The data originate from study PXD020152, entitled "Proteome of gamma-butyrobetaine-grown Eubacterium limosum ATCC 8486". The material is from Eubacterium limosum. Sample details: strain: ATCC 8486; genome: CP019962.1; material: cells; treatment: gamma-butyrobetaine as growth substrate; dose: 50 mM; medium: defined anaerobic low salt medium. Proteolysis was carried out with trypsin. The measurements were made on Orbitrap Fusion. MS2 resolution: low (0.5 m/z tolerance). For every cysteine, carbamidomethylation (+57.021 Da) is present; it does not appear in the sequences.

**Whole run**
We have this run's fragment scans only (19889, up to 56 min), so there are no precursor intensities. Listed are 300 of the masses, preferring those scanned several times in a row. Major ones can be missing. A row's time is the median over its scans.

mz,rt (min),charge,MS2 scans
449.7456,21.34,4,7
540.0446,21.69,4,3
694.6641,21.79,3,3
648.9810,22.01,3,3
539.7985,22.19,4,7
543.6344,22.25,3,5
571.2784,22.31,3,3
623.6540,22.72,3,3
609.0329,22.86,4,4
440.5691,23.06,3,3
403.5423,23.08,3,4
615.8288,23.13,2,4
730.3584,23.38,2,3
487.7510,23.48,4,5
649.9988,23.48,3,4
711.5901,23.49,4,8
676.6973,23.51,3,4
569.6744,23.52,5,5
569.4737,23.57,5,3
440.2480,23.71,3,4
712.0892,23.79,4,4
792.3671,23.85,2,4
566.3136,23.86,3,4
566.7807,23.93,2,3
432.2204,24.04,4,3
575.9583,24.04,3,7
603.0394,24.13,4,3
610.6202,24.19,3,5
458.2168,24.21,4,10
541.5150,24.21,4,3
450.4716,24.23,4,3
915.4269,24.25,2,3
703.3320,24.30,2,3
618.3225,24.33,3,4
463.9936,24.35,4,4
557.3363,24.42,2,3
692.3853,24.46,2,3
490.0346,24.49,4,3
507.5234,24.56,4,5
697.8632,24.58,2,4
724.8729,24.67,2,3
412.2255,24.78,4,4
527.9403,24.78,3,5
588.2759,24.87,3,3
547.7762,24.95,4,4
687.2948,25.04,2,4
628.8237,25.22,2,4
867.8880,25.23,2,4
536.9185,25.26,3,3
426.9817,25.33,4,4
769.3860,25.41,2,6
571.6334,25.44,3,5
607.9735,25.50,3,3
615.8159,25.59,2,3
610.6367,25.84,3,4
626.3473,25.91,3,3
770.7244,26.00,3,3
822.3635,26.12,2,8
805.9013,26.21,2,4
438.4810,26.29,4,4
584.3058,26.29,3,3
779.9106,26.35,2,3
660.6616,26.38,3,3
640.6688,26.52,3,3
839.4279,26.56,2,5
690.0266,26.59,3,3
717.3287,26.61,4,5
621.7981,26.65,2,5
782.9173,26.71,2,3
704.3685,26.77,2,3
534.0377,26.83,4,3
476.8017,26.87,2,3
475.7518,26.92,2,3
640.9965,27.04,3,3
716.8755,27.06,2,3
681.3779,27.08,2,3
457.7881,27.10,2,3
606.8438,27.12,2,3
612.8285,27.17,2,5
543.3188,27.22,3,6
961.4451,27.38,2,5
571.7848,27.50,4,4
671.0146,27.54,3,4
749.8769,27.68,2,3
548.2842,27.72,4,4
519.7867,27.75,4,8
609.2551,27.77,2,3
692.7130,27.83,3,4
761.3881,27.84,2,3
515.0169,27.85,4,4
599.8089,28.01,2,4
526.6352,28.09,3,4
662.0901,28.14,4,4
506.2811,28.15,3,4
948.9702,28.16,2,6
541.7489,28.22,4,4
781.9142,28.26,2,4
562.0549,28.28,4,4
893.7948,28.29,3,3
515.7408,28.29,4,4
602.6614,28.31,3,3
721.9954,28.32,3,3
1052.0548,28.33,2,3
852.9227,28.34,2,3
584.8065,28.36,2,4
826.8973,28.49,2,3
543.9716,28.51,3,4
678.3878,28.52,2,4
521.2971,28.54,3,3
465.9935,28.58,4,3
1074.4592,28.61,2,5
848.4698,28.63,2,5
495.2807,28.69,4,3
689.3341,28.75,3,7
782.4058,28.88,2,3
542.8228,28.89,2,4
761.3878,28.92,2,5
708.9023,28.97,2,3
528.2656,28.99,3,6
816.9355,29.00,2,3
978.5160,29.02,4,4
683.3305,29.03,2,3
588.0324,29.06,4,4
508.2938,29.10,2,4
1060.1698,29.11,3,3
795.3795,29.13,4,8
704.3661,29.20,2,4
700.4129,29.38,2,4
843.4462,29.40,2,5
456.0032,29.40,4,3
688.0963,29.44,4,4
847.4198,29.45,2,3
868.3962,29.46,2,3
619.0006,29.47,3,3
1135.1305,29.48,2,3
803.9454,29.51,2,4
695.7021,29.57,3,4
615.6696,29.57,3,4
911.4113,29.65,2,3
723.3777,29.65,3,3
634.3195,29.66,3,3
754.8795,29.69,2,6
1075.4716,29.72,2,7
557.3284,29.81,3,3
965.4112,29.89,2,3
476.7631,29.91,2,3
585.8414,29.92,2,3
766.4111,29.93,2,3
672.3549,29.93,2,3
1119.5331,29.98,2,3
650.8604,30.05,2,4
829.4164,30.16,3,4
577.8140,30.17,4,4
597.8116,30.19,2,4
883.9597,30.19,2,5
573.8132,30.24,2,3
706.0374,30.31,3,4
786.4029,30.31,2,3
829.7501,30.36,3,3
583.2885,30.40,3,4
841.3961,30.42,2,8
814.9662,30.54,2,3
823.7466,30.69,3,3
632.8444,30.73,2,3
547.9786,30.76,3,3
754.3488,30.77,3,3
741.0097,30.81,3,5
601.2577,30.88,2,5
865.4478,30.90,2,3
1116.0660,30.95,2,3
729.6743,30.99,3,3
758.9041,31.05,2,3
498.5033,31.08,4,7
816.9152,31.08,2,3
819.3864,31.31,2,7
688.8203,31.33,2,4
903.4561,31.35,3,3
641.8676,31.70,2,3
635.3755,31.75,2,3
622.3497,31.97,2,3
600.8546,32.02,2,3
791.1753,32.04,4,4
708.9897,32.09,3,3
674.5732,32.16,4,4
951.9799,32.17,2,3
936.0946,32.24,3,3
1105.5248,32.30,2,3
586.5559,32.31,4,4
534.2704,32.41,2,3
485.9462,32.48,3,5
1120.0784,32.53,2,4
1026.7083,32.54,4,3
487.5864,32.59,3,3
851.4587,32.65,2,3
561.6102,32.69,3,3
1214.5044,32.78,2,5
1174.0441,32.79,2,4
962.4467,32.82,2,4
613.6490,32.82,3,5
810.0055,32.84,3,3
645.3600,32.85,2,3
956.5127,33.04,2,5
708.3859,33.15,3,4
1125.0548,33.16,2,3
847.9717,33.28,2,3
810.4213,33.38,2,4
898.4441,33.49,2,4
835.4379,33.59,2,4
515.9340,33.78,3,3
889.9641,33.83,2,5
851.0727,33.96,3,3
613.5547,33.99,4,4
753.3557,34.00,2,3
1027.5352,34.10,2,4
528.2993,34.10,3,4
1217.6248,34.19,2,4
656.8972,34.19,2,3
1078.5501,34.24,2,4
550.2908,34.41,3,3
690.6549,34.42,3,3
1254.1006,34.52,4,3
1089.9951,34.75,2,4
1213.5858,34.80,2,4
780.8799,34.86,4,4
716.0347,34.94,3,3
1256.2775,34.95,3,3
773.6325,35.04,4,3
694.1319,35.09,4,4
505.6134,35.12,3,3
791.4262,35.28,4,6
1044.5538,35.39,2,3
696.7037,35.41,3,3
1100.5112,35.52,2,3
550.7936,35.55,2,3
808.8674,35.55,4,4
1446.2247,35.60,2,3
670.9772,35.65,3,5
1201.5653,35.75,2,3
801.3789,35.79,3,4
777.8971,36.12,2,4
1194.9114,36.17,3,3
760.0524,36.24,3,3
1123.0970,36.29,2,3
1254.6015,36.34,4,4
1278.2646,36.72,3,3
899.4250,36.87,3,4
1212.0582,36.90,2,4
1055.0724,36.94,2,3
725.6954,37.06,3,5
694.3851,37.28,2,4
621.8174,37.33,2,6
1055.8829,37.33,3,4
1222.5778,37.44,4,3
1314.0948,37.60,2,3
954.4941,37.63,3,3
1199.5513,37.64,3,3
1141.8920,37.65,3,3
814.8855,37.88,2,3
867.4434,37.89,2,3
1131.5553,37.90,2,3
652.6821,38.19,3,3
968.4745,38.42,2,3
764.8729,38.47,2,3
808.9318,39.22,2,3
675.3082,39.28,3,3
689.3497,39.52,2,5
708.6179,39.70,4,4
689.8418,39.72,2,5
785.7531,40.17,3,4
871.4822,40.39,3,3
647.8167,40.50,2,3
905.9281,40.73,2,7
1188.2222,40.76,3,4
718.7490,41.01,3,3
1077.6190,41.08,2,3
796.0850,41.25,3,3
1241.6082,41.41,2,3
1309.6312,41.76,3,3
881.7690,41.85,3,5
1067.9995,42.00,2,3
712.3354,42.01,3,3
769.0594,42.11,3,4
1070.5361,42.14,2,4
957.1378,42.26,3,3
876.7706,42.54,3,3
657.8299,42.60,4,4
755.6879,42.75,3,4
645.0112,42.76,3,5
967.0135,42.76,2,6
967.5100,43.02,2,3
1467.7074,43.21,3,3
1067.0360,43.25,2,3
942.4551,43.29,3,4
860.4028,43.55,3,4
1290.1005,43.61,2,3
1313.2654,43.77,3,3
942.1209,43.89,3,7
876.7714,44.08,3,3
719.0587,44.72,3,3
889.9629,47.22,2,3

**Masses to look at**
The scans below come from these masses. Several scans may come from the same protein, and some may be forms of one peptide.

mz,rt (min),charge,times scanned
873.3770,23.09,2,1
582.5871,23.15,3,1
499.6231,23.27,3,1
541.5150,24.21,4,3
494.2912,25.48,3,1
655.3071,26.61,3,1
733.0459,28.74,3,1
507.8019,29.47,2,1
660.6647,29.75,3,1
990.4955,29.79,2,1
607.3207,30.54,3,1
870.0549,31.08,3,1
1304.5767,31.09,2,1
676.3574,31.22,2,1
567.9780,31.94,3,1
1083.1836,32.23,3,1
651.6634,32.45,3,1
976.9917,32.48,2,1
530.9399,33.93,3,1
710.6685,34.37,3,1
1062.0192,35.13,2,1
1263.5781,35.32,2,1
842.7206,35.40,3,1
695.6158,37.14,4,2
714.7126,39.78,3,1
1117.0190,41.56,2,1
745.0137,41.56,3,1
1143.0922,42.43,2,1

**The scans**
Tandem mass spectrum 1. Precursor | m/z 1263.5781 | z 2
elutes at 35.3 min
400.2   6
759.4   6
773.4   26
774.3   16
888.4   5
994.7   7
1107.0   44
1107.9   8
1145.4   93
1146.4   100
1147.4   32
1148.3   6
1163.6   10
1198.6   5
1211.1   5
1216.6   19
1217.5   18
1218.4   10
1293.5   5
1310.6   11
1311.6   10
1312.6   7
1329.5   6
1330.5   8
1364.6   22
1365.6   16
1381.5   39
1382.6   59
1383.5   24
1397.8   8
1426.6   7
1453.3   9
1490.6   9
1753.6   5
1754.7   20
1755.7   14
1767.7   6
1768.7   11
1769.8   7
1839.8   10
Match: SNIPYLADYCLAPCDPEFPQR, strong, 90%
Protein: Aconitate hydratase (B2M23_07205, A0AAC9W2T9)
Ions assigned:
400.2   6 = y3
759.4   6 = b7
773.4   26 = y6
774.3   16 = y6 13C
888.4   5 = y7
994.7   7 = ?
1107.0   44 = ?
1107.9   8 = ?
1145.4   93 = y9
1146.4   100 = ?
1147.4   32 = ?
1148.3   6 = ?
1163.6   10 = ?
1198.6   5 = y10-H2O
1211.1   5 = y20-H2O^2+
1216.6   19 = y10
1217.5   18 = y10 13C
1218.4   10 = ?
1293.5   5 = b11-NH3
1310.6   11 = b11
1311.6   10 = b11 13C
1312.6   7 = ?
1329.5   6 = y11
1330.5   8 = ?
1364.6   22 = b12-NH3
1365.6   16 = b12-NH3 13C
1381.5   39 = b12
1382.6   59 = ?
1383.5   24 = ?
1397.8   8 = ?
1426.6   7 = ?
1453.3   9 = ?
1490.6   9 = ?
1753.6   5 = b15
1754.7   20 = ?
1755.7   14 = ?
1767.7   6 = y14
1768.7   11 = ?
1769.8   7 = ?
1839.8   10 = ?

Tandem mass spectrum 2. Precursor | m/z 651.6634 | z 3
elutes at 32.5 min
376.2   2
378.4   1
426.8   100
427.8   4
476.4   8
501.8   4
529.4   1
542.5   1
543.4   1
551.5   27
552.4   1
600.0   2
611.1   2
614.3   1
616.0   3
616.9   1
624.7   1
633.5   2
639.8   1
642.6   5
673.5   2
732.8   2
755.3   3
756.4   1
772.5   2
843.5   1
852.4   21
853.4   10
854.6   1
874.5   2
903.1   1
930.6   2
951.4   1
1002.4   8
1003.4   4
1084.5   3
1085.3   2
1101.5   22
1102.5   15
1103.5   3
Match: DFLINDNAVVPPAPEGER, strong, 90%
Protein: Aconitate hydratase (B2M23_07205, A0AAC9W2T9)
Ions assigned:
376.2   2 = ?
378.4   1 = ?
426.8   100 = y8^2+
427.8   4 = ?
476.4   8 = y9^2+
501.8   4 = b9^2+
529.4   1 = ?
542.5   1 = ?
543.4   1 = ?
551.5   27 = b10^2+
552.4   1 = ?
600.0   2 = ?
611.1   2 = ?
614.3   1 = ?
616.0   3 = ?
616.9   1 = ?
624.7   1 = ?
633.5   2 = ?
639.8   1 = ?
642.6   5 = ?
673.5   2 = ?
732.8   2 = ?
755.3   3 = y7
756.4   1 = y7 13C
772.5   2 = ?
843.5   1 = ?
852.4   21 = y8
853.4   10 = y8 13C
854.6   1 = ?
874.5   2 = ?
903.1   1 = ?
930.6   2 = ?
951.4   1 = ?
1002.4   8 = b9
1003.4   4 = b9 13C
1084.5   3 = b10-NH3
1085.3   2 = b10-NH3 13C
1101.5   22 = b10
1102.5   15 = b10 13C
1103.5   3 = ?

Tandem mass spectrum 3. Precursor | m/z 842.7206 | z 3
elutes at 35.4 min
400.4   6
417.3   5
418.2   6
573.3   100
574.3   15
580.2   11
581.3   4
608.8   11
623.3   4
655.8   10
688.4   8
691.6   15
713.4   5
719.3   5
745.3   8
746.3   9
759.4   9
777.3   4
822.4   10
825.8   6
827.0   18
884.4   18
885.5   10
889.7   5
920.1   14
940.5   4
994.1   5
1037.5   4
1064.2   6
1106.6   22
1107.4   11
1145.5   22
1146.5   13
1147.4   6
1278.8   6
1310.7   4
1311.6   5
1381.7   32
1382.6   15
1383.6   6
The same neutral mass as scan 1, at another charge and at about the same time. Shared peaks include that scan's b7, b11, b12, y3 and y9.
Match: SNIPYLADYCLAPCDPEFPQR, strong, 90%
Protein: Aconitate hydratase (B2M23_07205, A0AAC9W2T9)
Ions assigned:
400.4   6 = y3
417.3   5 = ?
418.2   6 = ?
573.3   100 = y9^2+
574.3   15 = ?
580.2   11 = ?
581.3   4 = ?
608.8   11 = y10^2+
623.3   4 = ?
655.8   10 = b11^2+
688.4   8 = b6
691.6   15 = b12^2+
713.4   5 = ?
719.3   5 = ?
745.3   8 = y12^2+
746.3   9 = ?
759.4   9 = b7
777.3   4 = ?
822.4   10 = ?
825.8   6 = ?
827.0   18 = y13^2+
884.4   18 = y14^2+
885.5   10 = ?
889.7   5 = ?
920.1   14 = y15^2+
940.5   4 = ?
994.1   5 = ?
1037.5   4 = b9
1064.2   6 = b18^2+
1106.6   22 = y18^2+
1107.4   11 = ?
1145.5   22 = y9
1146.5   13 = y9 13C
1147.4   6 = ?
1278.8   6 = ?
1310.7   4 = b11
1311.6   5 = y11-H2O
1381.7   32 = b12
1382.6   15 = b12 13C
1383.6   6 = ?

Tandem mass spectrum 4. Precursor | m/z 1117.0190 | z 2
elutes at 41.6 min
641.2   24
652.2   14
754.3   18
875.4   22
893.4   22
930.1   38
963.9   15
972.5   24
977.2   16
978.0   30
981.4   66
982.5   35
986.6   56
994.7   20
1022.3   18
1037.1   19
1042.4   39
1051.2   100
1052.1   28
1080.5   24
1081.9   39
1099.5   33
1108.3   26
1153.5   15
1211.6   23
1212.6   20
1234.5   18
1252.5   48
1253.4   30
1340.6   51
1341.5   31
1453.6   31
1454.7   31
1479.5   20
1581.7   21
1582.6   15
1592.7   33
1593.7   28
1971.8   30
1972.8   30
Match: GFDCATGAIEMVNLIHEIEN, very strong, 99%
Protein: 6,7-dimethyl-8-ribityllumazine synthase (ribH, A0AAC9QWF5)
Ions assigned:
641.2   24 = y5
652.2   14 = b6
754.3   18 = y6
875.4   22 = b9-H2O
893.4   22 = b9
930.1   38 = b17^2+
963.9   15 = ?
972.5   24 = ?
977.2   16 = ?
978.0   30 = ?
981.4   66 = y8
982.5   35 = y8 13C
986.6   56 = b18^2+
994.7   20 = ?
1022.3   18 = b10
1037.1   19 = ?
1042.4   39 = ?
1051.2   100 = b19^2+
1052.1   28 = ?
1080.5   24 = y9
1081.9   39 = ?
1099.5   33 = ?
1108.3   26 = ?
1153.5   15 = b11
1211.6   23 = y10
1212.6   20 = y10 13C
1234.5   18 = b12-H2O
1252.5   48 = b12
1253.4   30 = b12 13C
1340.6   51 = y11
1341.5   31 = y11 13C
1453.6   31 = y12
1454.7   31 = y12 13C
1479.5   20 = b14
1581.7   21 = y14
1582.6   15 = y14 13C
1592.7   33 = b15
1593.7   28 = b15 13C
1971.8   30 = b18
1972.8   30 = b18 13C

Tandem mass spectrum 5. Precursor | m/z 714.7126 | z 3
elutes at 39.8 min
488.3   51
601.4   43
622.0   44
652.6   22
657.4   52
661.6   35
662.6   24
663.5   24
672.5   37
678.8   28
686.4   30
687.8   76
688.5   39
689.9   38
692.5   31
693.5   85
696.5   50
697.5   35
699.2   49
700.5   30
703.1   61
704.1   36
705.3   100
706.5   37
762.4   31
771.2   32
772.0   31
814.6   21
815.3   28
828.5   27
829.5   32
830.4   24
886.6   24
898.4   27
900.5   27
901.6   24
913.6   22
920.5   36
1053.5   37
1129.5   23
Match: QVLTMLAEN(+0.98)GALADLLNAGAR, strong, 85%; something else, very weak, 15%
Protein: Aconitate hydratase (B2M23_07205, A0AAC9W2T9)
Ions assigned:
488.3   51 = y5
601.4   43 = y6
622.0   44 = b12^2+
652.6   22 = ?
657.4   52 = b13^2+
661.6   35 = ?
662.6   24 = ?
663.5   24 = ?
672.5   37 = ?
678.8   28 = ?
686.4   30 = b6
687.8   76 = ?
688.5   39 = ?
689.9   38 = ?
692.5   31 = ?
693.5   85 = y14^2+
696.5   50 = y7-H2O
697.5   35 = ?
699.2   49 = ?
700.5   30 = ?
703.1   61 = ?
704.1   36 = ?
705.3   100 = ?
706.5   37 = ?
762.4   31 = ?
771.2   32 = b15^2+
772.0   31 = ?
814.6   21 = ?
815.3   28 = ?
828.5   27 = ?
829.5   32 = y8
830.4   24 = ?
886.6   24 = b8
898.4   27 = ?
900.5   27 = y9
901.6   24 = ?
913.6   22 = ?
920.5   36 = b18^2+
1053.5   37 = ?
1129.5   23 = b11

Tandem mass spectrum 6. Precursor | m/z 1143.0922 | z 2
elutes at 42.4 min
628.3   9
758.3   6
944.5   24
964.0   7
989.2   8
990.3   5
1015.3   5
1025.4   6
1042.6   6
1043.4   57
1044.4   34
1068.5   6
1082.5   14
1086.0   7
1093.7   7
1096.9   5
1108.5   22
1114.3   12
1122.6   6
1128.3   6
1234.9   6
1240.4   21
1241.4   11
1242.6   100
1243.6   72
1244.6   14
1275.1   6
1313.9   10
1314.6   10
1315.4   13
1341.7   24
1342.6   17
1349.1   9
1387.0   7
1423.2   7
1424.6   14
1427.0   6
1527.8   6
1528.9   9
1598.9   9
Match: DEDIDVAWVPGAFEIPLIASK, strong, 90%
Protein: 6,7-dimethyl-8-ribityllumazine synthase (ribH, A0AAC9QWF5)
Ions assigned:
628.3   9 = y6
758.3   6 = b7
944.5   24 = b8
964.0   7 = y18^2+
989.2   8 = ?
990.3   5 = ?
1015.3   5 = a9
1025.4   6 = b9-H2O
1042.6   6 = ?
1043.4   57 = b9
1044.4   34 = b9 13C
1068.5   6 = ?
1082.5   14 = ?
1086.0   7 = y20^2+
1093.7   7 = ?
1096.9   5 = ?
1108.5   22 = ?
1114.3   12 = ?
1122.6   6 = ?
1128.3   6 = ?
1234.9   6 = ?
1240.4   21 = ?
1241.4   11 = ?
1242.6   100 = y12
1243.6   72 = y12 13C
1244.6   14 = ?
1275.1   6 = ?
1313.9   10 = ?
1314.6   10 = ?
1315.4   13 = ?
1341.7   24 = y13
1342.6   17 = y13 13C
1349.1   9 = ?
1387.0   7 = ?
1423.2   7 = ?
1424.6   14 = ?
1427.0   6 = ?
1527.8   6 = y14
1528.9   9 = ?
1598.9   9 = y15

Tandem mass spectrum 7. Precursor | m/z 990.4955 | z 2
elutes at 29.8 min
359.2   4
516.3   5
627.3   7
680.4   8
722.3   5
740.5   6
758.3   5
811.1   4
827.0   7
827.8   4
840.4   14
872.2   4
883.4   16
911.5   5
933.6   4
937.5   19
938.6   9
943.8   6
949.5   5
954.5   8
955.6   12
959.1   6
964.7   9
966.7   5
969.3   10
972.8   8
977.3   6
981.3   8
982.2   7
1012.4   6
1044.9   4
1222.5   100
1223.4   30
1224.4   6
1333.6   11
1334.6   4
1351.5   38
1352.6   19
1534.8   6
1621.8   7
Match: VDLSTLEPLTACPHSPDK, very strong, 99%
Protein: Aconitate hydratase (B2M23_07205, A0AAC9W2T9)
Ions assigned:
359.2   4 = y3
516.3   5 = b5
627.3   7 = ?
680.4   8 = y6
722.3   5 = ?
740.5   6 = b7-H2O
758.3   5 = b7
811.1   4 = ?
827.0   7 = y15^2+
827.8   4 = ?
840.4   14 = y7
872.2   4 = ?
883.4   16 = y16^2+
911.5   5 = y8
933.6   4 = ?
937.5   19 = ?
938.6   9 = ?
943.8   6 = ?
949.5   5 = ?
954.5   8 = ?
955.6   12 = ?
959.1   6 = ?
964.7   9 = ?
966.7   5 = ?
969.3   10 = ?
972.8   8 = ?
977.3   6 = ?
981.3   8 = precursor-H2O^2+
982.2   7 = ?
1012.4   6 = y9
1044.9   4 = ?
1222.5   100 = y11
1223.4   30 = y11 13C
1224.4   6 = ?
1333.6   11 = y12-H2O
1334.6   4 = ?
1351.5   38 = y12
1352.6   19 = y12 13C
1534.8   6 = b14
1621.8   7 = b15

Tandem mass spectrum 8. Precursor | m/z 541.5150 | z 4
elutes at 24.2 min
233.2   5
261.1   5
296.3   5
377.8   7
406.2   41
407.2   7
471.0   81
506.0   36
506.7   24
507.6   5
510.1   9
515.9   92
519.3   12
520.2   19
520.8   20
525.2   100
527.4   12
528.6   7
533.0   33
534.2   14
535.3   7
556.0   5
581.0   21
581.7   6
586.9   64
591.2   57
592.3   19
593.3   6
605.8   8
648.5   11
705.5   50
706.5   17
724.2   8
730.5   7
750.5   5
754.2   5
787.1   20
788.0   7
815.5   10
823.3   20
Match: AKDNHGGFIIGGQNYGQGSSR, strong, 90%
Protein: Aconitate hydratase (B2M23_07205, A0AAC9W2T9)
Ions assigned:
233.2   5 = ?
261.1   5 = ?
296.3   5 = y6^2+
377.8   7 = y7^2+
406.2   41 = y4
407.2   7 = y4 13C
471.0   81 = b9^2+ or b14^3+
506.0   36 = ?
506.7   24 = ?
507.6   5 = ?
510.1   9 = ?
515.9   92 = ?
519.3   12 = ?
520.2   19 = ?
520.8   20 = ?
525.2   100 = b15^3+
527.4   12 = y10^2+ or b10^2+
528.6   7 = ?
533.0   33 = ?
534.2   14 = ?
535.3   7 = ?
556.0   5 = ?
581.0   21 = ?
581.7   6 = ?
586.9   64 = b17^3+
591.2   57 = y6
592.3   19 = y6 13C
593.3   6 = ?
605.8   8 = b18^3+
648.5   11 = b13^2+
705.5   50 = b14^2+
706.5   17 = ?
724.2   8 = ?
730.5   7 = ?
750.5   5 = ?
754.2   5 = y7
787.1   20 = b15^2+
788.0   7 = ?
815.5   10 = b16^2+
823.3   20 = ?

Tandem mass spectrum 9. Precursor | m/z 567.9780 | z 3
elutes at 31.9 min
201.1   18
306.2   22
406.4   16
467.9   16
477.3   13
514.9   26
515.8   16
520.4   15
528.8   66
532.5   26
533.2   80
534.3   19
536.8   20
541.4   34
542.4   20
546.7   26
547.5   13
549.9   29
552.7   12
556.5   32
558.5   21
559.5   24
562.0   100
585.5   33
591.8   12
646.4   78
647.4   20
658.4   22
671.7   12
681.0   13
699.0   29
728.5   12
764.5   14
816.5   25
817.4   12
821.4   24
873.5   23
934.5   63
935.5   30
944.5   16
Match: QKEMLQAGGLINLMR, very strong, 99%
Protein: Aconitate hydratase (B2M23_07205, A0AAC9W2T9)
Ions assigned:
201.1   18 = ?
306.2   22 = y2
406.4   16 = b7-H2O^2+
467.9   16 = ?
477.3   13 = ?
514.9   26 = ?
515.8   16 = ?
520.4   15 = ?
528.8   66 = b10^2+
532.5   26 = ?
533.2   80 = y4
534.3   19 = y4 13C
536.8   20 = y10^2+
541.4   34 = ?
542.4   20 = ?
546.7   26 = ?
547.5   13 = ?
549.9   29 = ?
552.7   12 = ?
556.5   32 = ?
558.5   21 = ?
559.5   24 = ?
562.0   100 = precursor-H2O^3+
585.5   33 = b11^2+
591.8   12 = ?
646.4   78 = y5
647.4   20 = y5 13C
658.4   22 = ?
671.7   12 = ?
681.0   13 = ?
699.0   29 = b13^2+
728.5   12 = ?
764.5   14 = b14^2+
816.5   25 = y7
817.4   12 = y7 13C
821.4   24 = ?
873.5   23 = y8
934.5   63 = ?
935.5   30 = ?
944.5   16 = y9

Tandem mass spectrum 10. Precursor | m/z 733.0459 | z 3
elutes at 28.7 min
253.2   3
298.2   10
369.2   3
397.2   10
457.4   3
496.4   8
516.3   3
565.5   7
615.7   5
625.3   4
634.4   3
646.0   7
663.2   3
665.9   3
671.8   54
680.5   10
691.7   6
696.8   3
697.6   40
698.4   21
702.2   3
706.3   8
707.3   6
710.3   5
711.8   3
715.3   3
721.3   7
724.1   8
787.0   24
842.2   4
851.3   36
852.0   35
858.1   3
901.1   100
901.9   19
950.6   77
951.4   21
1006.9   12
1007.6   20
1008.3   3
Match: ALIVVEDNITTDHIM(+15.99)PSNAK, very strong, 99%
Protein: Aconitate hydratase (B2M23_07205, A0AAC9W2T9)
Ions assigned:
253.2   3 = ?
298.2   10 = b3
369.2   3 = ?
397.2   10 = b4
457.4   3 = y8^2+
496.4   8 = b5
516.3   3 = y5
565.5   7 = y10^2+
615.7   5 = y11^2+
625.3   4 = b6
634.4   3 = ?
646.0   7 = ?
663.2   3 = ?
665.9   3 = ?
671.8   54 = y18^3+
680.5   10 = ?
691.7   6 = ?
696.8   3 = ?
697.6   40 = ?
698.4   21 = ?
702.2   3 = ?
706.3   8 = ?
707.3   6 = ?
710.3   5 = ?
711.8   3 = ?
715.3   3 = ?
721.3   7 = ?
724.1   8 = ?
787.0   24 = y14^2+
842.2   4 = ?
851.3   36 = y15^2+
852.0   35 = ?
858.1   3 = ?
901.1   100 = y16^2+
901.9   19 = ?
950.6   77 = y17^2+
951.4   21 = ?
1006.9   12 = y18^2+
1007.6   20 = ?
1008.3   3 = ?

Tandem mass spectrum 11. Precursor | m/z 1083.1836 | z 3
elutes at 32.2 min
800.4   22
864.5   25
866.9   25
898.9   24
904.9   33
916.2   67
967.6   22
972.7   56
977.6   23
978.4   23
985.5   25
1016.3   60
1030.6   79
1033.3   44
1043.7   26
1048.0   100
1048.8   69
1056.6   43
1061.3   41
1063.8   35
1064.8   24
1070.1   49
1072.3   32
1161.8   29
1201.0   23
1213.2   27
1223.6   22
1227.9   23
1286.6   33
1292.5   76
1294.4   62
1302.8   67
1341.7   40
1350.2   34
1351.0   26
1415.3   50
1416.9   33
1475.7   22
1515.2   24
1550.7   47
Match: SLAYIDHNMLQEGPENMDDHIYIQTVAK at M+2, weak, 40%; SLAYIDHN(+0.98)MLQEGPENMDDHIYIQTVAK at M+1, very weak, 25%; SLAYIDHNMLQEGPEN(+0.98)MDDHIYIQTVAK at M+1, very weak, 15%; SLAYIDHNMLQ(+0.98)EGPENMDDHIYIQTVAK at M+1, very weak, 5%
The extra dalton could be deamidation or an isotope peak.
Protein: Aconitate hydratase (B2M23_07205, A0AAC9W2T9)
Ions assigned (top candidate):
800.4   22 = b7
864.5   25 = ?
866.9   25 = ?
898.9   24 = ?
904.9   33 = ?
916.2   67 = y16^2+
967.6   22 = ?
972.7   56 = b17^2+
977.6   23 = ?
978.4   23 = ?
985.5   25 = ?
1016.3   60 = ?
1030.6   79 = ?
1033.3   44 = ?
1043.7   26 = ?
1048.0   100 = ?
1048.8   69 = ?
1056.6   43 = ?
1061.3   41 = ?
1063.8   35 = ?
1064.8   24 = ?
1070.1   49 = ?
1072.3   32 = y9
1161.8   29 = ?
1201.0   23 = ?
1213.2   27 = ?
1223.6   22 = y21^2+
1227.9   23 = ?
1286.6   33 = b11
1292.5   76 = y22^2+
1294.4   62 = b22^2+
1302.8   67 = y11
1341.7   40 = ?
1350.2   34 = ?
1351.0   26 = ?
1415.3   50 = ?
1416.9   33 = ?
1475.7   22 = ?
1515.2   24 = ?
1550.7   47 = b27^2+

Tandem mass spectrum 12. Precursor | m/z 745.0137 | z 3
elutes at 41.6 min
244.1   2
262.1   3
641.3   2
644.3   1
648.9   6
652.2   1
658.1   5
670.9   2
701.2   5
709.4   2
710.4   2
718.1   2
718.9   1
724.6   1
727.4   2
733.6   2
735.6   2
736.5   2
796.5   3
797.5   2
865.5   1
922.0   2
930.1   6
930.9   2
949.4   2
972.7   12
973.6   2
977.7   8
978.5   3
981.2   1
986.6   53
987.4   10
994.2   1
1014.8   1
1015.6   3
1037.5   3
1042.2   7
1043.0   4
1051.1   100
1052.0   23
Same neutral mass as scan 4, in a different charge state and at about the same time. Shared peaks include scan 4's b17^2+, b18^2+ and b19^2+.
Match: GFDCATGAIEMVNLIHEIEN, very strong, 99%
Protein: 6,7-dimethyl-8-ribityllumazine synthase (ribH, A0AAC9QWF5)
Ions assigned:
244.1   2 = y2-H2O
262.1   3 = y2
641.3   2 = ?
644.3   1 = ?
648.9   6 = ?
652.2   1 = ?
658.1   5 = ?
670.9   2 = ?
701.2   5 = ?
709.4   2 = b7
710.4   2 = ?
718.1   2 = ?
718.9   1 = ?
724.6   1 = ?
727.4   2 = y12^2+
733.6   2 = ?
735.6   2 = ?
736.5   2 = ?
796.5   3 = ?
797.5   2 = ?
865.5   1 = ?
922.0   2 = ?
930.1   6 = b17^2+
930.9   2 = ?
949.4   2 = ?
972.7   12 = ?
973.6   2 = ?
977.7   8 = b18-H2O^2+
978.5   3 = ?
981.2   1 = ?
986.6   53 = b18^2+
987.4   10 = ?
994.2   1 = ?
1014.8   1 = ?
1015.6   3 = ?
1037.5   3 = ?
1042.2   7 = b19-H2O^2+
1043.0   4 = ?
1051.1   100 = b19^2+
1052.0   23 = ?

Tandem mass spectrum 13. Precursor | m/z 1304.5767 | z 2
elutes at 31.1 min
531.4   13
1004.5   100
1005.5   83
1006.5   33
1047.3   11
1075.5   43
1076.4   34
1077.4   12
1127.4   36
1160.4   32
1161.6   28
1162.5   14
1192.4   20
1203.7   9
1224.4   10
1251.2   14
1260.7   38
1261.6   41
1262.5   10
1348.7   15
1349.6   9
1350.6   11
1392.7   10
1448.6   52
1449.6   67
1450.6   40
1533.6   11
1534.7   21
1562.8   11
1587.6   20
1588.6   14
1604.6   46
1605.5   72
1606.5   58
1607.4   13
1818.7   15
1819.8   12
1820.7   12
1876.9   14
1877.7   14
Match: ILECGCGPCIGMGQAPCTDGVSLR, strong, 90%
Protein: Aconitate hydratase (B2M23_07205, A0AAC9W2T9)
Ions assigned:
531.4   13 = y5
1004.5   100 = y9
1005.5   83 = ?
1006.5   33 = ?
1047.3   11 = b9
1075.5   43 = y10
1076.4   34 = y10 13C
1077.4   12 = ?
1127.4   36 = y21^2+
1160.4   32 = b10
1161.6   28 = ?
1162.5   14 = ?
1192.4   20 = ?
1203.7   9 = y11
1224.4   10 = ?
1251.2   14 = ?
1260.7   38 = y12
1261.6   41 = ?
1262.5   10 = ?
1348.7   15 = ?
1349.6   9 = ?
1350.6   11 = ?
1392.7   10 = ?
1448.6   52 = y14
1449.6   67 = ?
1450.6   40 = ?
1533.6   11 = b14
1534.7   21 = ?
1562.8   11 = ?
1587.6   20 = b15-NH3
1588.6   14 = b15-NH3 13C
1604.6   46 = b15
1605.5   72 = ?
1606.5   58 = ?
1607.4   13 = ?
1818.7   15 = y17
1819.8   12 = y17 13C
1820.7   12 = ?
1876.9   14 = ?
1877.7   14 = ?

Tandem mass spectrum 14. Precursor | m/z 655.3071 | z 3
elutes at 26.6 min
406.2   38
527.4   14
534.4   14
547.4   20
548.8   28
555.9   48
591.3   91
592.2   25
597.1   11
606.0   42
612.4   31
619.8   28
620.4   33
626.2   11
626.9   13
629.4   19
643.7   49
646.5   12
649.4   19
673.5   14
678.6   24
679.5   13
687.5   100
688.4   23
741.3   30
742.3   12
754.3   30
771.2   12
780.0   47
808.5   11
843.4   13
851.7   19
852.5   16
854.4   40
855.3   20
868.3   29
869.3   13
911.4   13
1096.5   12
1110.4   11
Compared with scan 8, the neutral mass is about 199.13 Da lighter. Recurring here: scan 8's y4, y6 and y7. Moved by the same mass, divided by the ion's charge: that scan's b13^2+ to 548.8 (b11^2+ here), b14^2+ to 606.0 (b12^2+ here), b15^2+ to 687.5 (b13^2+ here).
Match: DNHGGFIIGGQNYGQGSSR, very strong, 99%
Protein: Aconitate hydratase (B2M23_07205, A0AAC9W2T9)
Ions assigned:
406.2   38 = y4
527.4   14 = y10^2+
534.4   14 = ?
547.4   20 = ?
548.8   28 = b11^2+
555.9   48 = y11^2+
591.3   91 = y6
592.2   25 = y6 13C
597.1   11 = ?
606.0   42 = b12^2+
612.4   31 = y12^2+
619.8   28 = ?
620.4   33 = ?
626.2   11 = ?
626.9   13 = ?
629.4   19 = ?
643.7   49 = ?
646.5   12 = ?
649.4   19 = precursor-H2O^3+
673.5   14 = ?
678.6   24 = ?
679.5   13 = ?
687.5   100 = b13^2+
688.4   23 = ?
741.3   30 = b7
742.3   12 = ?
754.3   30 = y7
771.2   12 = ?
780.0   47 = b15^2+
808.5   11 = b16^2+
843.4   13 = ?
851.7   19 = b17^2+
852.5   16 = ?
854.4   40 = b8
855.3   20 = b8 13C
868.3   29 = y8
869.3   13 = y8 13C
911.4   13 = b9
1096.5   12 = b11
1110.4   11 = y11

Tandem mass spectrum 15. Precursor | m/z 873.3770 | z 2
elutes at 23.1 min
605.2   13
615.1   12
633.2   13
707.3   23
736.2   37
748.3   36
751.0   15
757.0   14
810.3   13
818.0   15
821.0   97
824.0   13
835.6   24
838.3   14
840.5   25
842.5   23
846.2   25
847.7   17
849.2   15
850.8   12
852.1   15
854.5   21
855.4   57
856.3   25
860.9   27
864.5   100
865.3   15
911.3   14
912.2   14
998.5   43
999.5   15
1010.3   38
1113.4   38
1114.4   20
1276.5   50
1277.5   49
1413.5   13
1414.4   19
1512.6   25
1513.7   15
Match: GSTSHYDYVCNEVSK, very strong, 99%
Protein: 6,7-dimethyl-8-ribityllumazine synthase (ribH, A0AAC9QWF5)
Ions assigned:
605.2   13 = a6
615.1   12 = ?
633.2   13 = b6
707.3   23 = y11^2+ or b12^2+
736.2   37 = y6
748.3   36 = b7
751.0   15 = y12^2+
757.0   14 = ?
810.3   13 = ?
818.0   15 = ?
821.0   97 = ?
824.0   13 = ?
835.6   24 = ?
838.3   14 = ?
840.5   25 = ?
842.5   23 = ?
846.2   25 = ?
847.7   17 = ?
849.2   15 = ?
850.8   12 = ?
852.1   15 = ?
854.5   21 = ?
855.4   57 = ?
856.3   25 = ?
860.9   27 = ?
864.5   100 = precursor-H2O^2+
865.3   15 = ?
911.3   14 = b8
912.2   14 = ?
998.5   43 = y8
999.5   15 = y8 13C
1010.3   38 = b9
1113.4   38 = y9
1114.4   20 = y9 13C
1276.5   50 = y10
1277.5   49 = y10 13C
1413.5   13 = b12 or y11
1414.4   19 = ?
1512.6   25 = b13
1513.7   15 = b13 13C

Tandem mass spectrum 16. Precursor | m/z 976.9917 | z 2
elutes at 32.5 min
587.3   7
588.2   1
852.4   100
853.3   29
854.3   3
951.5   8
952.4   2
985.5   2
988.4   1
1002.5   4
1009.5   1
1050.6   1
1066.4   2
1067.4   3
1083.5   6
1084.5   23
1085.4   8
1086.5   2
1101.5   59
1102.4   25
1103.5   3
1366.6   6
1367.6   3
The same neutral mass as scan 2, in a different charge state and at about the same time. Recurring here: that scan's b9, b10 and y8.
Match: DFLINDNAVVPPAPEGER, weak, 60%; something else, weak, 40%
Protein: Aconitate hydratase (B2M23_07205, A0AAC9W2T9), if the peptide is right
Ions assigned:
587.3   7 = y5
588.2   1 = y5 13C
852.4   100 = y8
853.3   29 = y8 13C
854.3   3 = ?
951.5   8 = y9
952.4   2 = y9 13C
985.5   2 = b9-NH3
988.4   1 = ?
1002.5   4 = b9
1009.5   1 = ?
1050.6   1 = ?
1066.4   2 = ?
1067.4   3 = ?
1083.5   6 = b10-H2O
1084.5   23 = b10-NH3
1085.4   8 = b10-NH3 13C
1086.5   2 = ?
1101.5   59 = b10
1102.4   25 = b10 13C
1103.5   3 = ?
1366.6   6 = b13
1367.6   3 = b13 13C

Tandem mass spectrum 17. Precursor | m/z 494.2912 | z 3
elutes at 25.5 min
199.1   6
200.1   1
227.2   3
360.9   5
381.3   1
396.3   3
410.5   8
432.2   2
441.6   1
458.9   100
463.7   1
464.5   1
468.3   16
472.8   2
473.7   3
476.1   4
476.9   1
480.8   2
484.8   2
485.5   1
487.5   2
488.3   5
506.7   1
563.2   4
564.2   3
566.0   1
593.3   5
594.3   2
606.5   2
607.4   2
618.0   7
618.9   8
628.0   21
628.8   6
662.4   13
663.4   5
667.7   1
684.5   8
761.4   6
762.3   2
Match: IIKDHLVVGEMVK, very strong, 99%
Protein: Aconitate hydratase (B2M23_07205, A0AAC9W2T9)
Ions assigned:
199.1   6 = a2
200.1   1 = ?
227.2   3 = b2
360.9   5 = b6^2+
381.3   1 = ?
396.3   3 = ?
410.5   8 = b7^2+
432.2   2 = ?
441.6   1 = ?
458.9   100 = ?
463.7   1 = ?
464.5   1 = ?
468.3   16 = ?
472.8   2 = ?
473.7   3 = ?
476.1   4 = ?
476.9   1 = ?
480.8   2 = ?
484.8   2 = ?
485.5   1 = ?
487.5   2 = ?
488.3   5 = ?
506.7   1 = ?
563.2   4 = y5
564.2   3 = ?
566.0   1 = ?
593.3   5 = ?
594.3   2 = ?
606.5   2 = ?
607.4   2 = b5
618.0   7 = ?
618.9   8 = ?
628.0   21 = y11^2+
628.8   6 = ?
662.4   13 = y6
663.4   5 = y6 13C
667.7   1 = ?
684.5   8 = y12^2+
761.4   6 = y7
762.3   2 = y7 13C

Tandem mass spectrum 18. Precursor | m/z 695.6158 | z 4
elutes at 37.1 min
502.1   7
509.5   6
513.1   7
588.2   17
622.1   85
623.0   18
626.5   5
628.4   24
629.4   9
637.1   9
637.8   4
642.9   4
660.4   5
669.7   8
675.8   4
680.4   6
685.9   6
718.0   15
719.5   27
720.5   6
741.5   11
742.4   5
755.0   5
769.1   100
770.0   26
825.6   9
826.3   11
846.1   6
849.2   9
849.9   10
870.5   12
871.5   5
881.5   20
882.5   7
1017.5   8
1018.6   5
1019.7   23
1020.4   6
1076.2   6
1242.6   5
Match: HEVKDEDIDVAWVPGAFEIPLIASK at M+1, strong, 90%
Protein: 6,7-dimethyl-8-ribityllumazine synthase (ribH, A0AAC9QWF5)
Ions assigned:
502.1   7 = ?
509.5   6 = y9^2+
513.1   7 = ?
588.2   17 = b16^3+
622.1   85 = y12^2+
623.0   18 = ?
626.5   5 = b11^2+
628.4   24 = y6
629.4   9 = y6 13C
637.1   9 = b17^3+
637.8   4 = ?
642.9   4 = ?
660.4   5 = ?
669.7   8 = ?
675.8   4 = ?
680.4   6 = ?
685.9   6 = ?
718.0   15 = b19^3+
719.5   27 = b12^2+
720.5   6 = ?
741.5   11 = y7
742.4   5 = y7 13C
755.0   5 = ?
769.1   100 = b13^2+
770.0   26 = ?
825.6   9 = ?
826.3   11 = ?
846.1   6 = b15^2+
849.2   9 = ?
849.9   10 = y16^2+
870.5   12 = y8
871.5   5 = y8 13C
881.5   20 = b16^2+
882.5   7 = ?
1017.5   8 = y9
1018.6   5 = y9 13C
1019.7   23 = b18^2+
1020.4   6 = ?
1076.2   6 = b19^2+
1242.6   5 = y12

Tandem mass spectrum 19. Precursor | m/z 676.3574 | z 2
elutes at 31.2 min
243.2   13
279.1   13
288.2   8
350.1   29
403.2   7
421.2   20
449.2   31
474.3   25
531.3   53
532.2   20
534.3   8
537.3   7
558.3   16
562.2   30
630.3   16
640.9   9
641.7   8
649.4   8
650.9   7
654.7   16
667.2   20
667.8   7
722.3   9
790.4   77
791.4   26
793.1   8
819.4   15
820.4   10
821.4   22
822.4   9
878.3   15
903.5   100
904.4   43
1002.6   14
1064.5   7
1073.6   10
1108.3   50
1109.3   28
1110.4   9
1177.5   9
Match: YDAVICVGSVIR, very strong, 99%
Protein: 6,7-dimethyl-8-ribityllumazine synthase (ribH, A0AAC9QWF5)
Ions assigned:
243.2   13 = ?
279.1   13 = b2
288.2   8 = y2
350.1   29 = b3
403.2   7 = ?
421.2   20 = a4
449.2   31 = b4
474.3   25 = y4
531.3   53 = y5
532.2   20 = y5 13C
534.3   8 = a5
537.3   7 = y10^2+
558.3   16 = ?
562.2   30 = b5
630.3   16 = y6
640.9   9 = ?
641.7   8 = ?
649.4   8 = ?
650.9   7 = ?
654.7   16 = ?
667.2   20 = precursor-H2O^2+
667.8   7 = ?
722.3   9 = b6
790.4   77 = y7
791.4   26 = y7 13C
793.1   8 = ?
819.4   15 = ?
820.4   10 = ?
821.4   22 = b7
822.4   9 = b7 13C
878.3   15 = b8
903.5   100 = y8
904.4   43 = y8 13C
1002.6   14 = y9
1064.5   7 = b10
1073.6   10 = y10
1108.3   50 = ?
1109.3   28 = ?
1110.4   9 = ?
1177.5   9 = b11

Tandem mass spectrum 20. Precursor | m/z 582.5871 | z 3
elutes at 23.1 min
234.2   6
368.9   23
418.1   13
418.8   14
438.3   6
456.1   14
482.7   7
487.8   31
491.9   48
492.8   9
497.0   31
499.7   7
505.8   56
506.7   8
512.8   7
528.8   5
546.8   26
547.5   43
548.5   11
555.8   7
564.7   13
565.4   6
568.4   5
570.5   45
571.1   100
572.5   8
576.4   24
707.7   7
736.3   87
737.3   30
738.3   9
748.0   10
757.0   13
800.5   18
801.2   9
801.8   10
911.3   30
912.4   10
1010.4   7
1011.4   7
The same neutral mass as scan 15, at another charge and at about the same time. Recurring here: scan 15's b8, b9 and y6.
Match: GSTSHYDYVCNEVSK, very strong, 99%
Protein: 6,7-dimethyl-8-ribityllumazine synthase (ribH, A0AAC9QWF5)
Ions assigned:
234.2   6 = y2
368.9   23 = y6^2+
418.1   13 = y7^2+
418.8   14 = ?
438.3   6 = ?
456.1   14 = b8^2+
482.7   7 = ?
487.8   31 = ?
491.9   48 = ?
492.8   9 = ?
497.0   31 = b9-H2O^2+
499.7   7 = y8^2+
505.8   56 = b9^2+
506.7   8 = ?
512.8   7 = ?
528.8   5 = ?
546.8   26 = ?
547.5   43 = ?
548.5   11 = ?
555.8   7 = ?
564.7   13 = ?
565.4   6 = ?
568.4   5 = ?
570.5   45 = ?
571.1   100 = ?
572.5   8 = ?
576.4   24 = y5
707.7   7 = ?
736.3   87 = y6
737.3   30 = y6 13C
738.3   9 = ?
748.0   10 = b13-H2O^2+ or b7
757.0   13 = b13^2+
800.5   18 = b14^2+
801.2   9 = ?
801.8   10 = y13^2+
911.3   30 = b8
912.4   10 = b8 13C
1010.4   7 = b9
1011.4   7 = ?

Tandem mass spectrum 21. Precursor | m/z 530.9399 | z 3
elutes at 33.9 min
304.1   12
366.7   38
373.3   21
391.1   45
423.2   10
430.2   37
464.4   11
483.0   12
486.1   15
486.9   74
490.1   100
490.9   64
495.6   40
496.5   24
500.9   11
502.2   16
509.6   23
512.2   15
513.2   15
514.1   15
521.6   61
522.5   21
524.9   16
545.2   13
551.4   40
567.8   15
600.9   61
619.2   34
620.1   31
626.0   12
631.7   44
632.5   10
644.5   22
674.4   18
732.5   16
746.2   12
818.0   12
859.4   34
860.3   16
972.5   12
Match: NEEYPLLIEVSER, very strong, 99%
Protein: Aconitate hydratase (B2M23_07205, A0AAC9W2T9)
Ions assigned:
304.1   12 = y2
366.7   38 = y6^2+
373.3   21 = ?
391.1   45 = y3
423.2   10 = y7^2+
430.2   37 = b7^2+
464.4   11 = ?
483.0   12 = ?
486.1   15 = ?
486.9   74 = b8^2+
490.1   100 = y4
490.9   64 = ?
495.6   40 = ?
496.5   24 = ?
500.9   11 = ?
502.2   16 = ?
509.6   23 = ?
512.2   15 = ?
513.2   15 = ?
514.1   15 = ?
521.6   61 = ?
522.5   21 = ?
524.9   16 = precursor-H2O^3+
545.2   13 = ?
551.4   40 = b9^2+
567.8   15 = ?
600.9   61 = b10^2+
619.2   34 = y5
620.1   31 = ?
626.0   12 = ?
631.7   44 = ?
632.5   10 = ?
644.5   22 = b11^2+
674.4   18 = y11^2+
732.5   16 = y6
746.2   12 = b6
818.0   12 = ?
859.4   34 = b7
860.3   16 = b7 13C
972.5   12 = b8

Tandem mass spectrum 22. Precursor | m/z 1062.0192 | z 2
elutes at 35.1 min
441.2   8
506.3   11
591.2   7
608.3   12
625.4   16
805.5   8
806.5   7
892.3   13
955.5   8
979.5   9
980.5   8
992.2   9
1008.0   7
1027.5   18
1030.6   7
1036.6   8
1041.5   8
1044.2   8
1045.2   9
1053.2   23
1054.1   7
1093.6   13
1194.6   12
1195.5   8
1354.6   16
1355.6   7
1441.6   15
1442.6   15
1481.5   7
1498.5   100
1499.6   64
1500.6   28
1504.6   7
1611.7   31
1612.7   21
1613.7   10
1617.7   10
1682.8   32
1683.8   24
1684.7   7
Match: VNQVAIGSCTNSSWLDLMK, very strong, 99%
Protein: Aconitate hydratase (B2M23_07205, A0AAC9W2T9)
Ions assigned:
441.2   8 = b4
506.3   11 = y4
591.2   7 = ?
608.3   12 = b6-NH3
625.4   16 = b6
805.5   8 = y6
806.5   7 = ?
892.3   13 = y7
955.5   8 = y17^2+
979.5   9 = y8
980.5   8 = ?
992.2   9 = ?
1008.0   7 = ?
1027.5   18 = ?
1030.6   7 = b10
1036.6   8 = ?
1041.5   8 = ?
1044.2   8 = ?
1045.2   9 = ?
1053.2   23 = precursor-H2O^2+
1054.1   7 = ?
1093.6   13 = y9
1194.6   12 = y10
1195.5   8 = y10 13C
1354.6   16 = y11
1355.6   7 = y11 13C
1441.6   15 = y12
1442.6   15 = y12 13C
1481.5   7 = y13-NH3
1498.5   100 = y13
1499.6   64 = y13 13C
1500.6   28 = ?
1504.6   7 = b14
1611.7   31 = y14
1612.7   21 = y14 13C
1613.7   10 = ?
1617.7   10 = b15
1682.8   32 = y15
1683.8   24 = y15 13C
1684.7   7 = ?

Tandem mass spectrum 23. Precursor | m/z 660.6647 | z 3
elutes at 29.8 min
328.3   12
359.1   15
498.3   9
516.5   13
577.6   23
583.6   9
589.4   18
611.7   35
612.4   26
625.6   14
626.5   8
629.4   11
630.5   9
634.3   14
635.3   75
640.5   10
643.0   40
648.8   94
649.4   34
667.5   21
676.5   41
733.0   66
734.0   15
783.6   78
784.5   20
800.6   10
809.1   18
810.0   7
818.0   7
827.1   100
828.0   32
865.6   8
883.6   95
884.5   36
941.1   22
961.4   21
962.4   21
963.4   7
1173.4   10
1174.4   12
Same neutral mass as scan 7, in a different charge state and at about the same time. The peaks in common include scan 7's b5, y3, y15^2+ and y16^2+.
Match: VDLSTLEPLTACPHSPDK, very strong, 99%
Protein: Aconitate hydratase (B2M23_07205, A0AAC9W2T9)
Ions assigned:
328.3   12 = b3
359.1   15 = y3
498.3   9 = ?
516.5   13 = b5
577.6   23 = ?
583.6   9 = ?
589.4   18 = y16^3+
611.7   35 = y11^2+
612.4   26 = ?
625.6   14 = ?
626.5   8 = ?
629.4   11 = b6
630.5   9 = ?
634.3   14 = ?
635.3   75 = ?
640.5   10 = ?
643.0   40 = ?
648.8   94 = ?
649.4   34 = ?
667.5   21 = y12-H2O^2+
676.5   41 = y12^2+
733.0   66 = y13^2+
734.0   15 = ?
783.6   78 = y14^2+
784.5   20 = ?
800.6   10 = ?
809.1   18 = ?
810.0   7 = ?
818.0   7 = y15-H2O^2+
827.1   100 = y15^2+
828.0   32 = ?
865.6   8 = ?
883.6   95 = y16^2+
884.5   36 = ?
941.1   22 = y17^2+
961.4   21 = ?
962.4   21 = ?
963.4   7 = ?
1173.4   10 = ?
1174.4   12 = ?

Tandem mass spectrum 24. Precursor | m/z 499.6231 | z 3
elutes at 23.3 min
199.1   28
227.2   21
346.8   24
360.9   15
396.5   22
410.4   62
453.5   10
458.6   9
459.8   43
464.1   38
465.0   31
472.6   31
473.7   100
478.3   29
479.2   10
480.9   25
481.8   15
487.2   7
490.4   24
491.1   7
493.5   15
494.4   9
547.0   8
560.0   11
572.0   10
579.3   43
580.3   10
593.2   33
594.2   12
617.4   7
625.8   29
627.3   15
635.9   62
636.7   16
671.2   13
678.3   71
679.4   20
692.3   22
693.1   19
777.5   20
Compared with scan 17, the neutral mass is about 16.00 Da heavier. Shared peaks include scan 17's b2, b6^2+ and b7^2+. Moved by the same mass, divided by the ion's charge: scan 17's y5 to 579.3, y6 to 678.3, y7 to 777.5, y11^2+ to 635.9, y12^2+ to 692.3.
Match: IIKDHLVVGEM(+15.99)VK, very strong, 99%
Protein: Aconitate hydratase (B2M23_07205, A0AAC9W2T9)
Ions assigned:
199.1   28 = a2
227.2   21 = b2
346.8   24 = ?
360.9   15 = b6^2+
396.5   22 = ?
410.4   62 = b7^2+
453.5   10 = ?
458.6   9 = ?
459.8   43 = b8^2+
464.1   38 = ?
465.0   31 = ?
472.6   31 = ?
473.7   100 = ?
478.3   29 = ?
479.2   10 = ?
480.9   25 = ?
481.8   15 = ?
487.2   7 = ?
490.4   24 = ?
491.1   7 = ?
493.5   15 = ?
494.4   9 = ?
547.0   8 = ?
560.0   11 = ?
572.0   10 = y10^2+
579.3   43 = y5
580.3   10 = y5 13C
593.2   33 = ?
594.2   12 = ?
617.4   7 = b11-H2O^2+
625.8   29 = ?
627.3   15 = ?
635.9   62 = y11^2+
636.7   16 = ?
671.2   13 = ?
678.3   71 = y6
679.4   20 = y6 13C
692.3   22 = y12^2+
693.1   19 = ?
777.5   20 = y7

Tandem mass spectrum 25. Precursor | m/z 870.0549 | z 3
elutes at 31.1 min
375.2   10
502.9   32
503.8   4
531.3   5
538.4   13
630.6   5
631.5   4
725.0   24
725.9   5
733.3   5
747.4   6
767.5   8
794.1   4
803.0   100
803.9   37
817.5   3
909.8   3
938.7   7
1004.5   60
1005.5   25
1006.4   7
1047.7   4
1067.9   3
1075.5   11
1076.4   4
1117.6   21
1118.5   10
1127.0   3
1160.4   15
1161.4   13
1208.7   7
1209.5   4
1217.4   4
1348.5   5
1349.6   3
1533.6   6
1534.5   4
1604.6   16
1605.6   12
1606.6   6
The same neutral mass as scan 13, in a different charge state and at about the same time. Recurring here: that scan's b10, b14, b15, y5, y9, y10 and y21^2+.
Match: ILECGCGPCIGMGQAPCTDGVSLR, very strong, 99%
Protein: Aconitate hydratase (B2M23_07205, A0AAC9W2T9)
Ions assigned:
375.2   10 = y3
502.9   32 = y9^2+
503.8   4 = ?
531.3   5 = y5
538.4   13 = y10^2+
630.6   5 = ?
631.5   4 = ?
725.0   24 = y14^2+
725.9   5 = ?
733.3   5 = b6
747.4   6 = y7
767.5   8 = b14^2+
794.1   4 = ?
803.0   100 = b15^2+
803.9   37 = ?
817.5   3 = ?
909.8   3 = y17^2+
938.7   7 = y18^2+
1004.5   60 = y9
1005.5   25 = y9 13C
1006.4   7 = ?
1047.7   4 = ?
1067.9   3 = b20^2+
1075.5   11 = y10
1076.4   4 = y10 13C
1117.6   21 = b21^2+
1118.5   10 = ?
1127.0   3 = y21^2+
1160.4   15 = b10
1161.4   13 = b10 13C
1208.7   7 = b23-H2O^2+
1209.5   4 = ?
1217.4   4 = b11
1348.5   5 = b12
1349.6   3 = b12 13C
1533.6   6 = b14
1534.5   4 = b14 13C
1604.6   16 = b15
1605.6   12 = b15 13C
1606.6   6 = ?

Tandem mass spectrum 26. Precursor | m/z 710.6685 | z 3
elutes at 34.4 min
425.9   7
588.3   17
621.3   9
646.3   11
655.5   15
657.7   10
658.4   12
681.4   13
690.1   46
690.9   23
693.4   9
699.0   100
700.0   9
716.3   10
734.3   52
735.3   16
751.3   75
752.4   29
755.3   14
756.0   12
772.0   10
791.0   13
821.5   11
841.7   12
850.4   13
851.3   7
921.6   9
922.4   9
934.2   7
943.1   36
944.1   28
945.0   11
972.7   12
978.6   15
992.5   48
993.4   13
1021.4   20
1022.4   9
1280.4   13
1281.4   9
Match: GEDFTALSADSDAVYDQVVK, very strong, 99%
Protein: Aconitate hydratase (B2M23_07205, A0AAC9W2T9)
Ions assigned:
425.9   7 = y7^2+
588.3   17 = y5
621.3   9 = b6
646.3   11 = y12-H2O^2+
655.5   15 = y12^2+
657.7   10 = ?
658.4   12 = ?
681.4   13 = b14-H2O^2+
690.1   46 = b14^2+
690.9   23 = ?
693.4   9 = ?
699.0   100 = y13^2+
700.0   9 = ?
716.3   10 = b7-H2O
734.3   52 = b7
735.3   16 = b7 13C
751.3   75 = y6
752.4   29 = y6 13C
755.3   14 = y14^2+
756.0   12 = ?
772.0   10 = b15^2+
791.0   13 = y15^2+
821.5   11 = b8
841.7   12 = y16^2+
850.4   13 = y7
851.3   7 = y7 13C
921.6   9 = y8
922.4   9 = ?
934.2   7 = b18-H2O^2+
943.1   36 = b18^2+
944.1   28 = ?
945.0   11 = ?
972.7   12 = y18^2+
978.6   15 = ?
992.5   48 = b19^2+
993.4   13 = ?
1021.4   20 = ?
1022.4   9 = ?
1280.4   13 = b13
1281.4   9 = b13 13C

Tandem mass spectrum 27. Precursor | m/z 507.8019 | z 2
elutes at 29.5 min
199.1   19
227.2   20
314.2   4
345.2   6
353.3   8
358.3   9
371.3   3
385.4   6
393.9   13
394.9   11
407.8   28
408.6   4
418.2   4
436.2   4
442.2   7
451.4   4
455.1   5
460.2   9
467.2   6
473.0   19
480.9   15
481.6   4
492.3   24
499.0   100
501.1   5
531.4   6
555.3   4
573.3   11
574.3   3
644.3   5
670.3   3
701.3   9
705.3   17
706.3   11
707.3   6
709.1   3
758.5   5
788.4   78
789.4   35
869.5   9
Match: LLSGALDGLR, very strong, 99%
Protein: 6,7-dimethyl-8-ribityllumazine synthase (ribH, A0AAC9QWF5)
Ions assigned:
199.1   19 = a2
227.2   20 = b2
314.2   4 = b3
345.2   6 = y3
353.3   8 = b4-H2O
358.3   9 = ?
371.3   3 = b4
385.4   6 = ?
393.9   13 = ?
394.9   11 = ?
407.8   28 = ?
408.6   4 = ?
418.2   4 = ?
436.2   4 = ?
442.2   7 = ?
451.4   4 = y9^2+
455.1   5 = ?
460.2   9 = y4
467.2   6 = ?
473.0   19 = ?
480.9   15 = ?
481.6   4 = ?
492.3   24 = ?
499.0   100 = precursor-H2O^2+
501.1   5 = ?
531.4   6 = ?
555.3   4 = ?
573.3   11 = y5
574.3   3 = y5 13C
644.3   5 = y6
670.3   3 = b7
701.3   9 = y7
705.3   17 = ?
706.3   11 = ?
707.3   6 = ?
709.1   3 = ?
758.5   5 = ?
788.4   78 = y8
789.4   35 = y8 13C
869.5   9 = ?

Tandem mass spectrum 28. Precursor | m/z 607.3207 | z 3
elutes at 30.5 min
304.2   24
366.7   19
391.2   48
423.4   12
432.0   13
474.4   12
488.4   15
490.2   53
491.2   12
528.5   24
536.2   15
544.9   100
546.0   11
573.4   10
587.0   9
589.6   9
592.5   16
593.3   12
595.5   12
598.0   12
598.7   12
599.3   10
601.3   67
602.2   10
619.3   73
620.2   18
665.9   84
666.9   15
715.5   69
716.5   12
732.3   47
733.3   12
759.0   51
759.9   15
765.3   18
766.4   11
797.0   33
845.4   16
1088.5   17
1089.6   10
Compared with scan 21, this peptide measures about 229.14 Da heavier. Shared peaks include that scan's y2, y3, y4, y5, y6, y6^2+ and y7^2+. Moved by the same mass, divided by the ion's charge: that scan's b7 to 1088.5 (b9 here), b7^2+ to 544.9 (b9^2+ here), b9^2+ to 665.9 (b11^2+ here), b10^2+ to 715.5 (b12^2+ here), b11^2+ to 759.0 (b13^2+ here).
Match: TKNEEYPLLIEVSER, very strong, 99%
Protein: Aconitate hydratase (B2M23_07205, A0AAC9W2T9)
Ions assigned:
304.2   24 = y2
366.7   19 = y6^2+
391.2   48 = y3
423.4   12 = y7^2+
432.0   13 = b7^2+
474.4   12 = ?
488.4   15 = b8^2+
490.2   53 = y4
491.2   12 = y4 13C
528.5   24 = y9^2+
536.2   15 = b9-NH3^2+ or b9-H2O^2+
544.9   100 = b9^2+
546.0   11 = ?
573.4   10 = ?
587.0   9 = ?
589.6   9 = ?
592.5   16 = b10-H2O^2+
593.3   12 = ?
595.5   12 = ?
598.0   12 = ?
598.7   12 = ?
599.3   10 = ?
601.3   67 = ?
602.2   10 = ?
619.3   73 = y5
620.2   18 = y5 13C
665.9   84 = b11^2+
666.9   15 = ?
715.5   69 = b12^2+
716.5   12 = ?
732.3   47 = y6
733.3   12 = y6 13C
759.0   51 = b13^2+
759.9   15 = ?
765.3   18 = b6
766.4   11 = b6 13C
797.0   33 = ?
845.4   16 = y7
1088.5   17 = b9
1089.6   10 = b9 13C

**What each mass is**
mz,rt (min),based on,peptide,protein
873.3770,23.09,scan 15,GSTSHYDYVCNEVSK,ribH
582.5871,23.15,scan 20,GSTSHYDYVCNEVSK,ribH
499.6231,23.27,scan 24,IIKDHLVVGEM(+15.99)VK,Aconitate hydratase (A0AAC9W2T9)
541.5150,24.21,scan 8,AKDNHGGFIIGGQNYGQGSSR,Aconitate hydratase (A0AAC9W2T9)
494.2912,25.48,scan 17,IIKDHLVVGEMVK,Aconitate hydratase (A0AAC9W2T9)
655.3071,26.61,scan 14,DNHGGFIIGGQNYGQGSSR,Aconitate hydratase (A0AAC9W2T9)
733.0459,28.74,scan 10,ALIVVEDNITTDHIM(+15.99)PSNAK,Aconitate hydratase (A0AAC9W2T9)
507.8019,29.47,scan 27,LLSGALDGLR,ribH
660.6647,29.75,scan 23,VDLSTLEPLTACPHSPDK,Aconitate hydratase (A0AAC9W2T9)
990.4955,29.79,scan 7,VDLSTLEPLTACPHSPDK,Aconitate hydratase (A0AAC9W2T9)
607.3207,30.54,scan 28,TKNEEYPLLIEVSER,Aconitate hydratase (A0AAC9W2T9)
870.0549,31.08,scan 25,ILECGCGPCIGMGQAPCTDGVSLR,Aconitate hydratase (A0AAC9W2T9)
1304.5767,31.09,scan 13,ILECGCGPCIGMGQAPCTDGVSLR,Aconitate hydratase (A0AAC9W2T9)
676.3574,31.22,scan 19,YDAVICVGSVIR,ribH
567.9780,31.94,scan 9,QKEMLQAGGLINLMR,Aconitate hydratase (A0AAC9W2T9)
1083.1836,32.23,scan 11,SLAYIDHNMLQEGPENMDDHIYIQTVAK at M+2 (uncertain),Aconitate hydratase (A0AAC9W2T9)
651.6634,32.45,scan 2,DFLINDNAVVPPAPEGER,Aconitate hydratase (A0AAC9W2T9)
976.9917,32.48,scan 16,DFLINDNAVVPPAPEGER (uncertain),"Aconitate hydratase (A0AAC9W2T9), if the peptide is right"
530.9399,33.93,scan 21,NEEYPLLIEVSER,Aconitate hydratase (A0AAC9W2T9)
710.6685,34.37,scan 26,GEDFTALSADSDAVYDQVVK,Aconitate hydratase (A0AAC9W2T9)
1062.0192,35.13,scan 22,VNQVAIGSCTNSSWLDLMK,Aconitate hydratase (A0AAC9W2T9)
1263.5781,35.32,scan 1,SNIPYLADYCLAPCDPEFPQR,Aconitate hydratase (A0AAC9W2T9)
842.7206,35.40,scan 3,SNIPYLADYCLAPCDPEFPQR,Aconitate hydratase (A0AAC9W2T9)
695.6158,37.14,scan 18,HEVKDEDIDVAWVPGAFEIPLIASK at M+1,ribH
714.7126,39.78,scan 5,QVLTMLAEN(+0.98)GALADLLNAGAR,Aconitate hydratase (A0AAC9W2T9)
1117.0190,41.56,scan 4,GFDCATGAIEMVNLIHEIEN,ribH
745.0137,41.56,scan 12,GFDCATGAIEMVNLIHEIEN,ribH
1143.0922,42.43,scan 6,DEDIDVAWVPGAFEIPLIASK,ribH

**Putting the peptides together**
- Scans 1, 2, 3, 5, 7, 8, 9, 10, 11, 13, 14, 17, 21, 22, 23, 24, 25, 26 and 28: 15 peptides of Aconitate hydratase (B2M23_07205, A0AAC9W2T9). These scans cover residues 9-21, 59-86, 240-277, 289-307, 331-375, 426-443, 469-488, 494-535 and 608-637 of its 640 residues. Scan 16 may belong here too.
- Scans 4, 6, 12, 15, 18, 19, 20 and 27: 6 peptides of 6,7-dimethyl-8-ribityllumazine synthase (ribH, A0AAC9QWF5). These scans cover residues 30-39, 41-65, 72-98 and 136-155 of its 155 residues.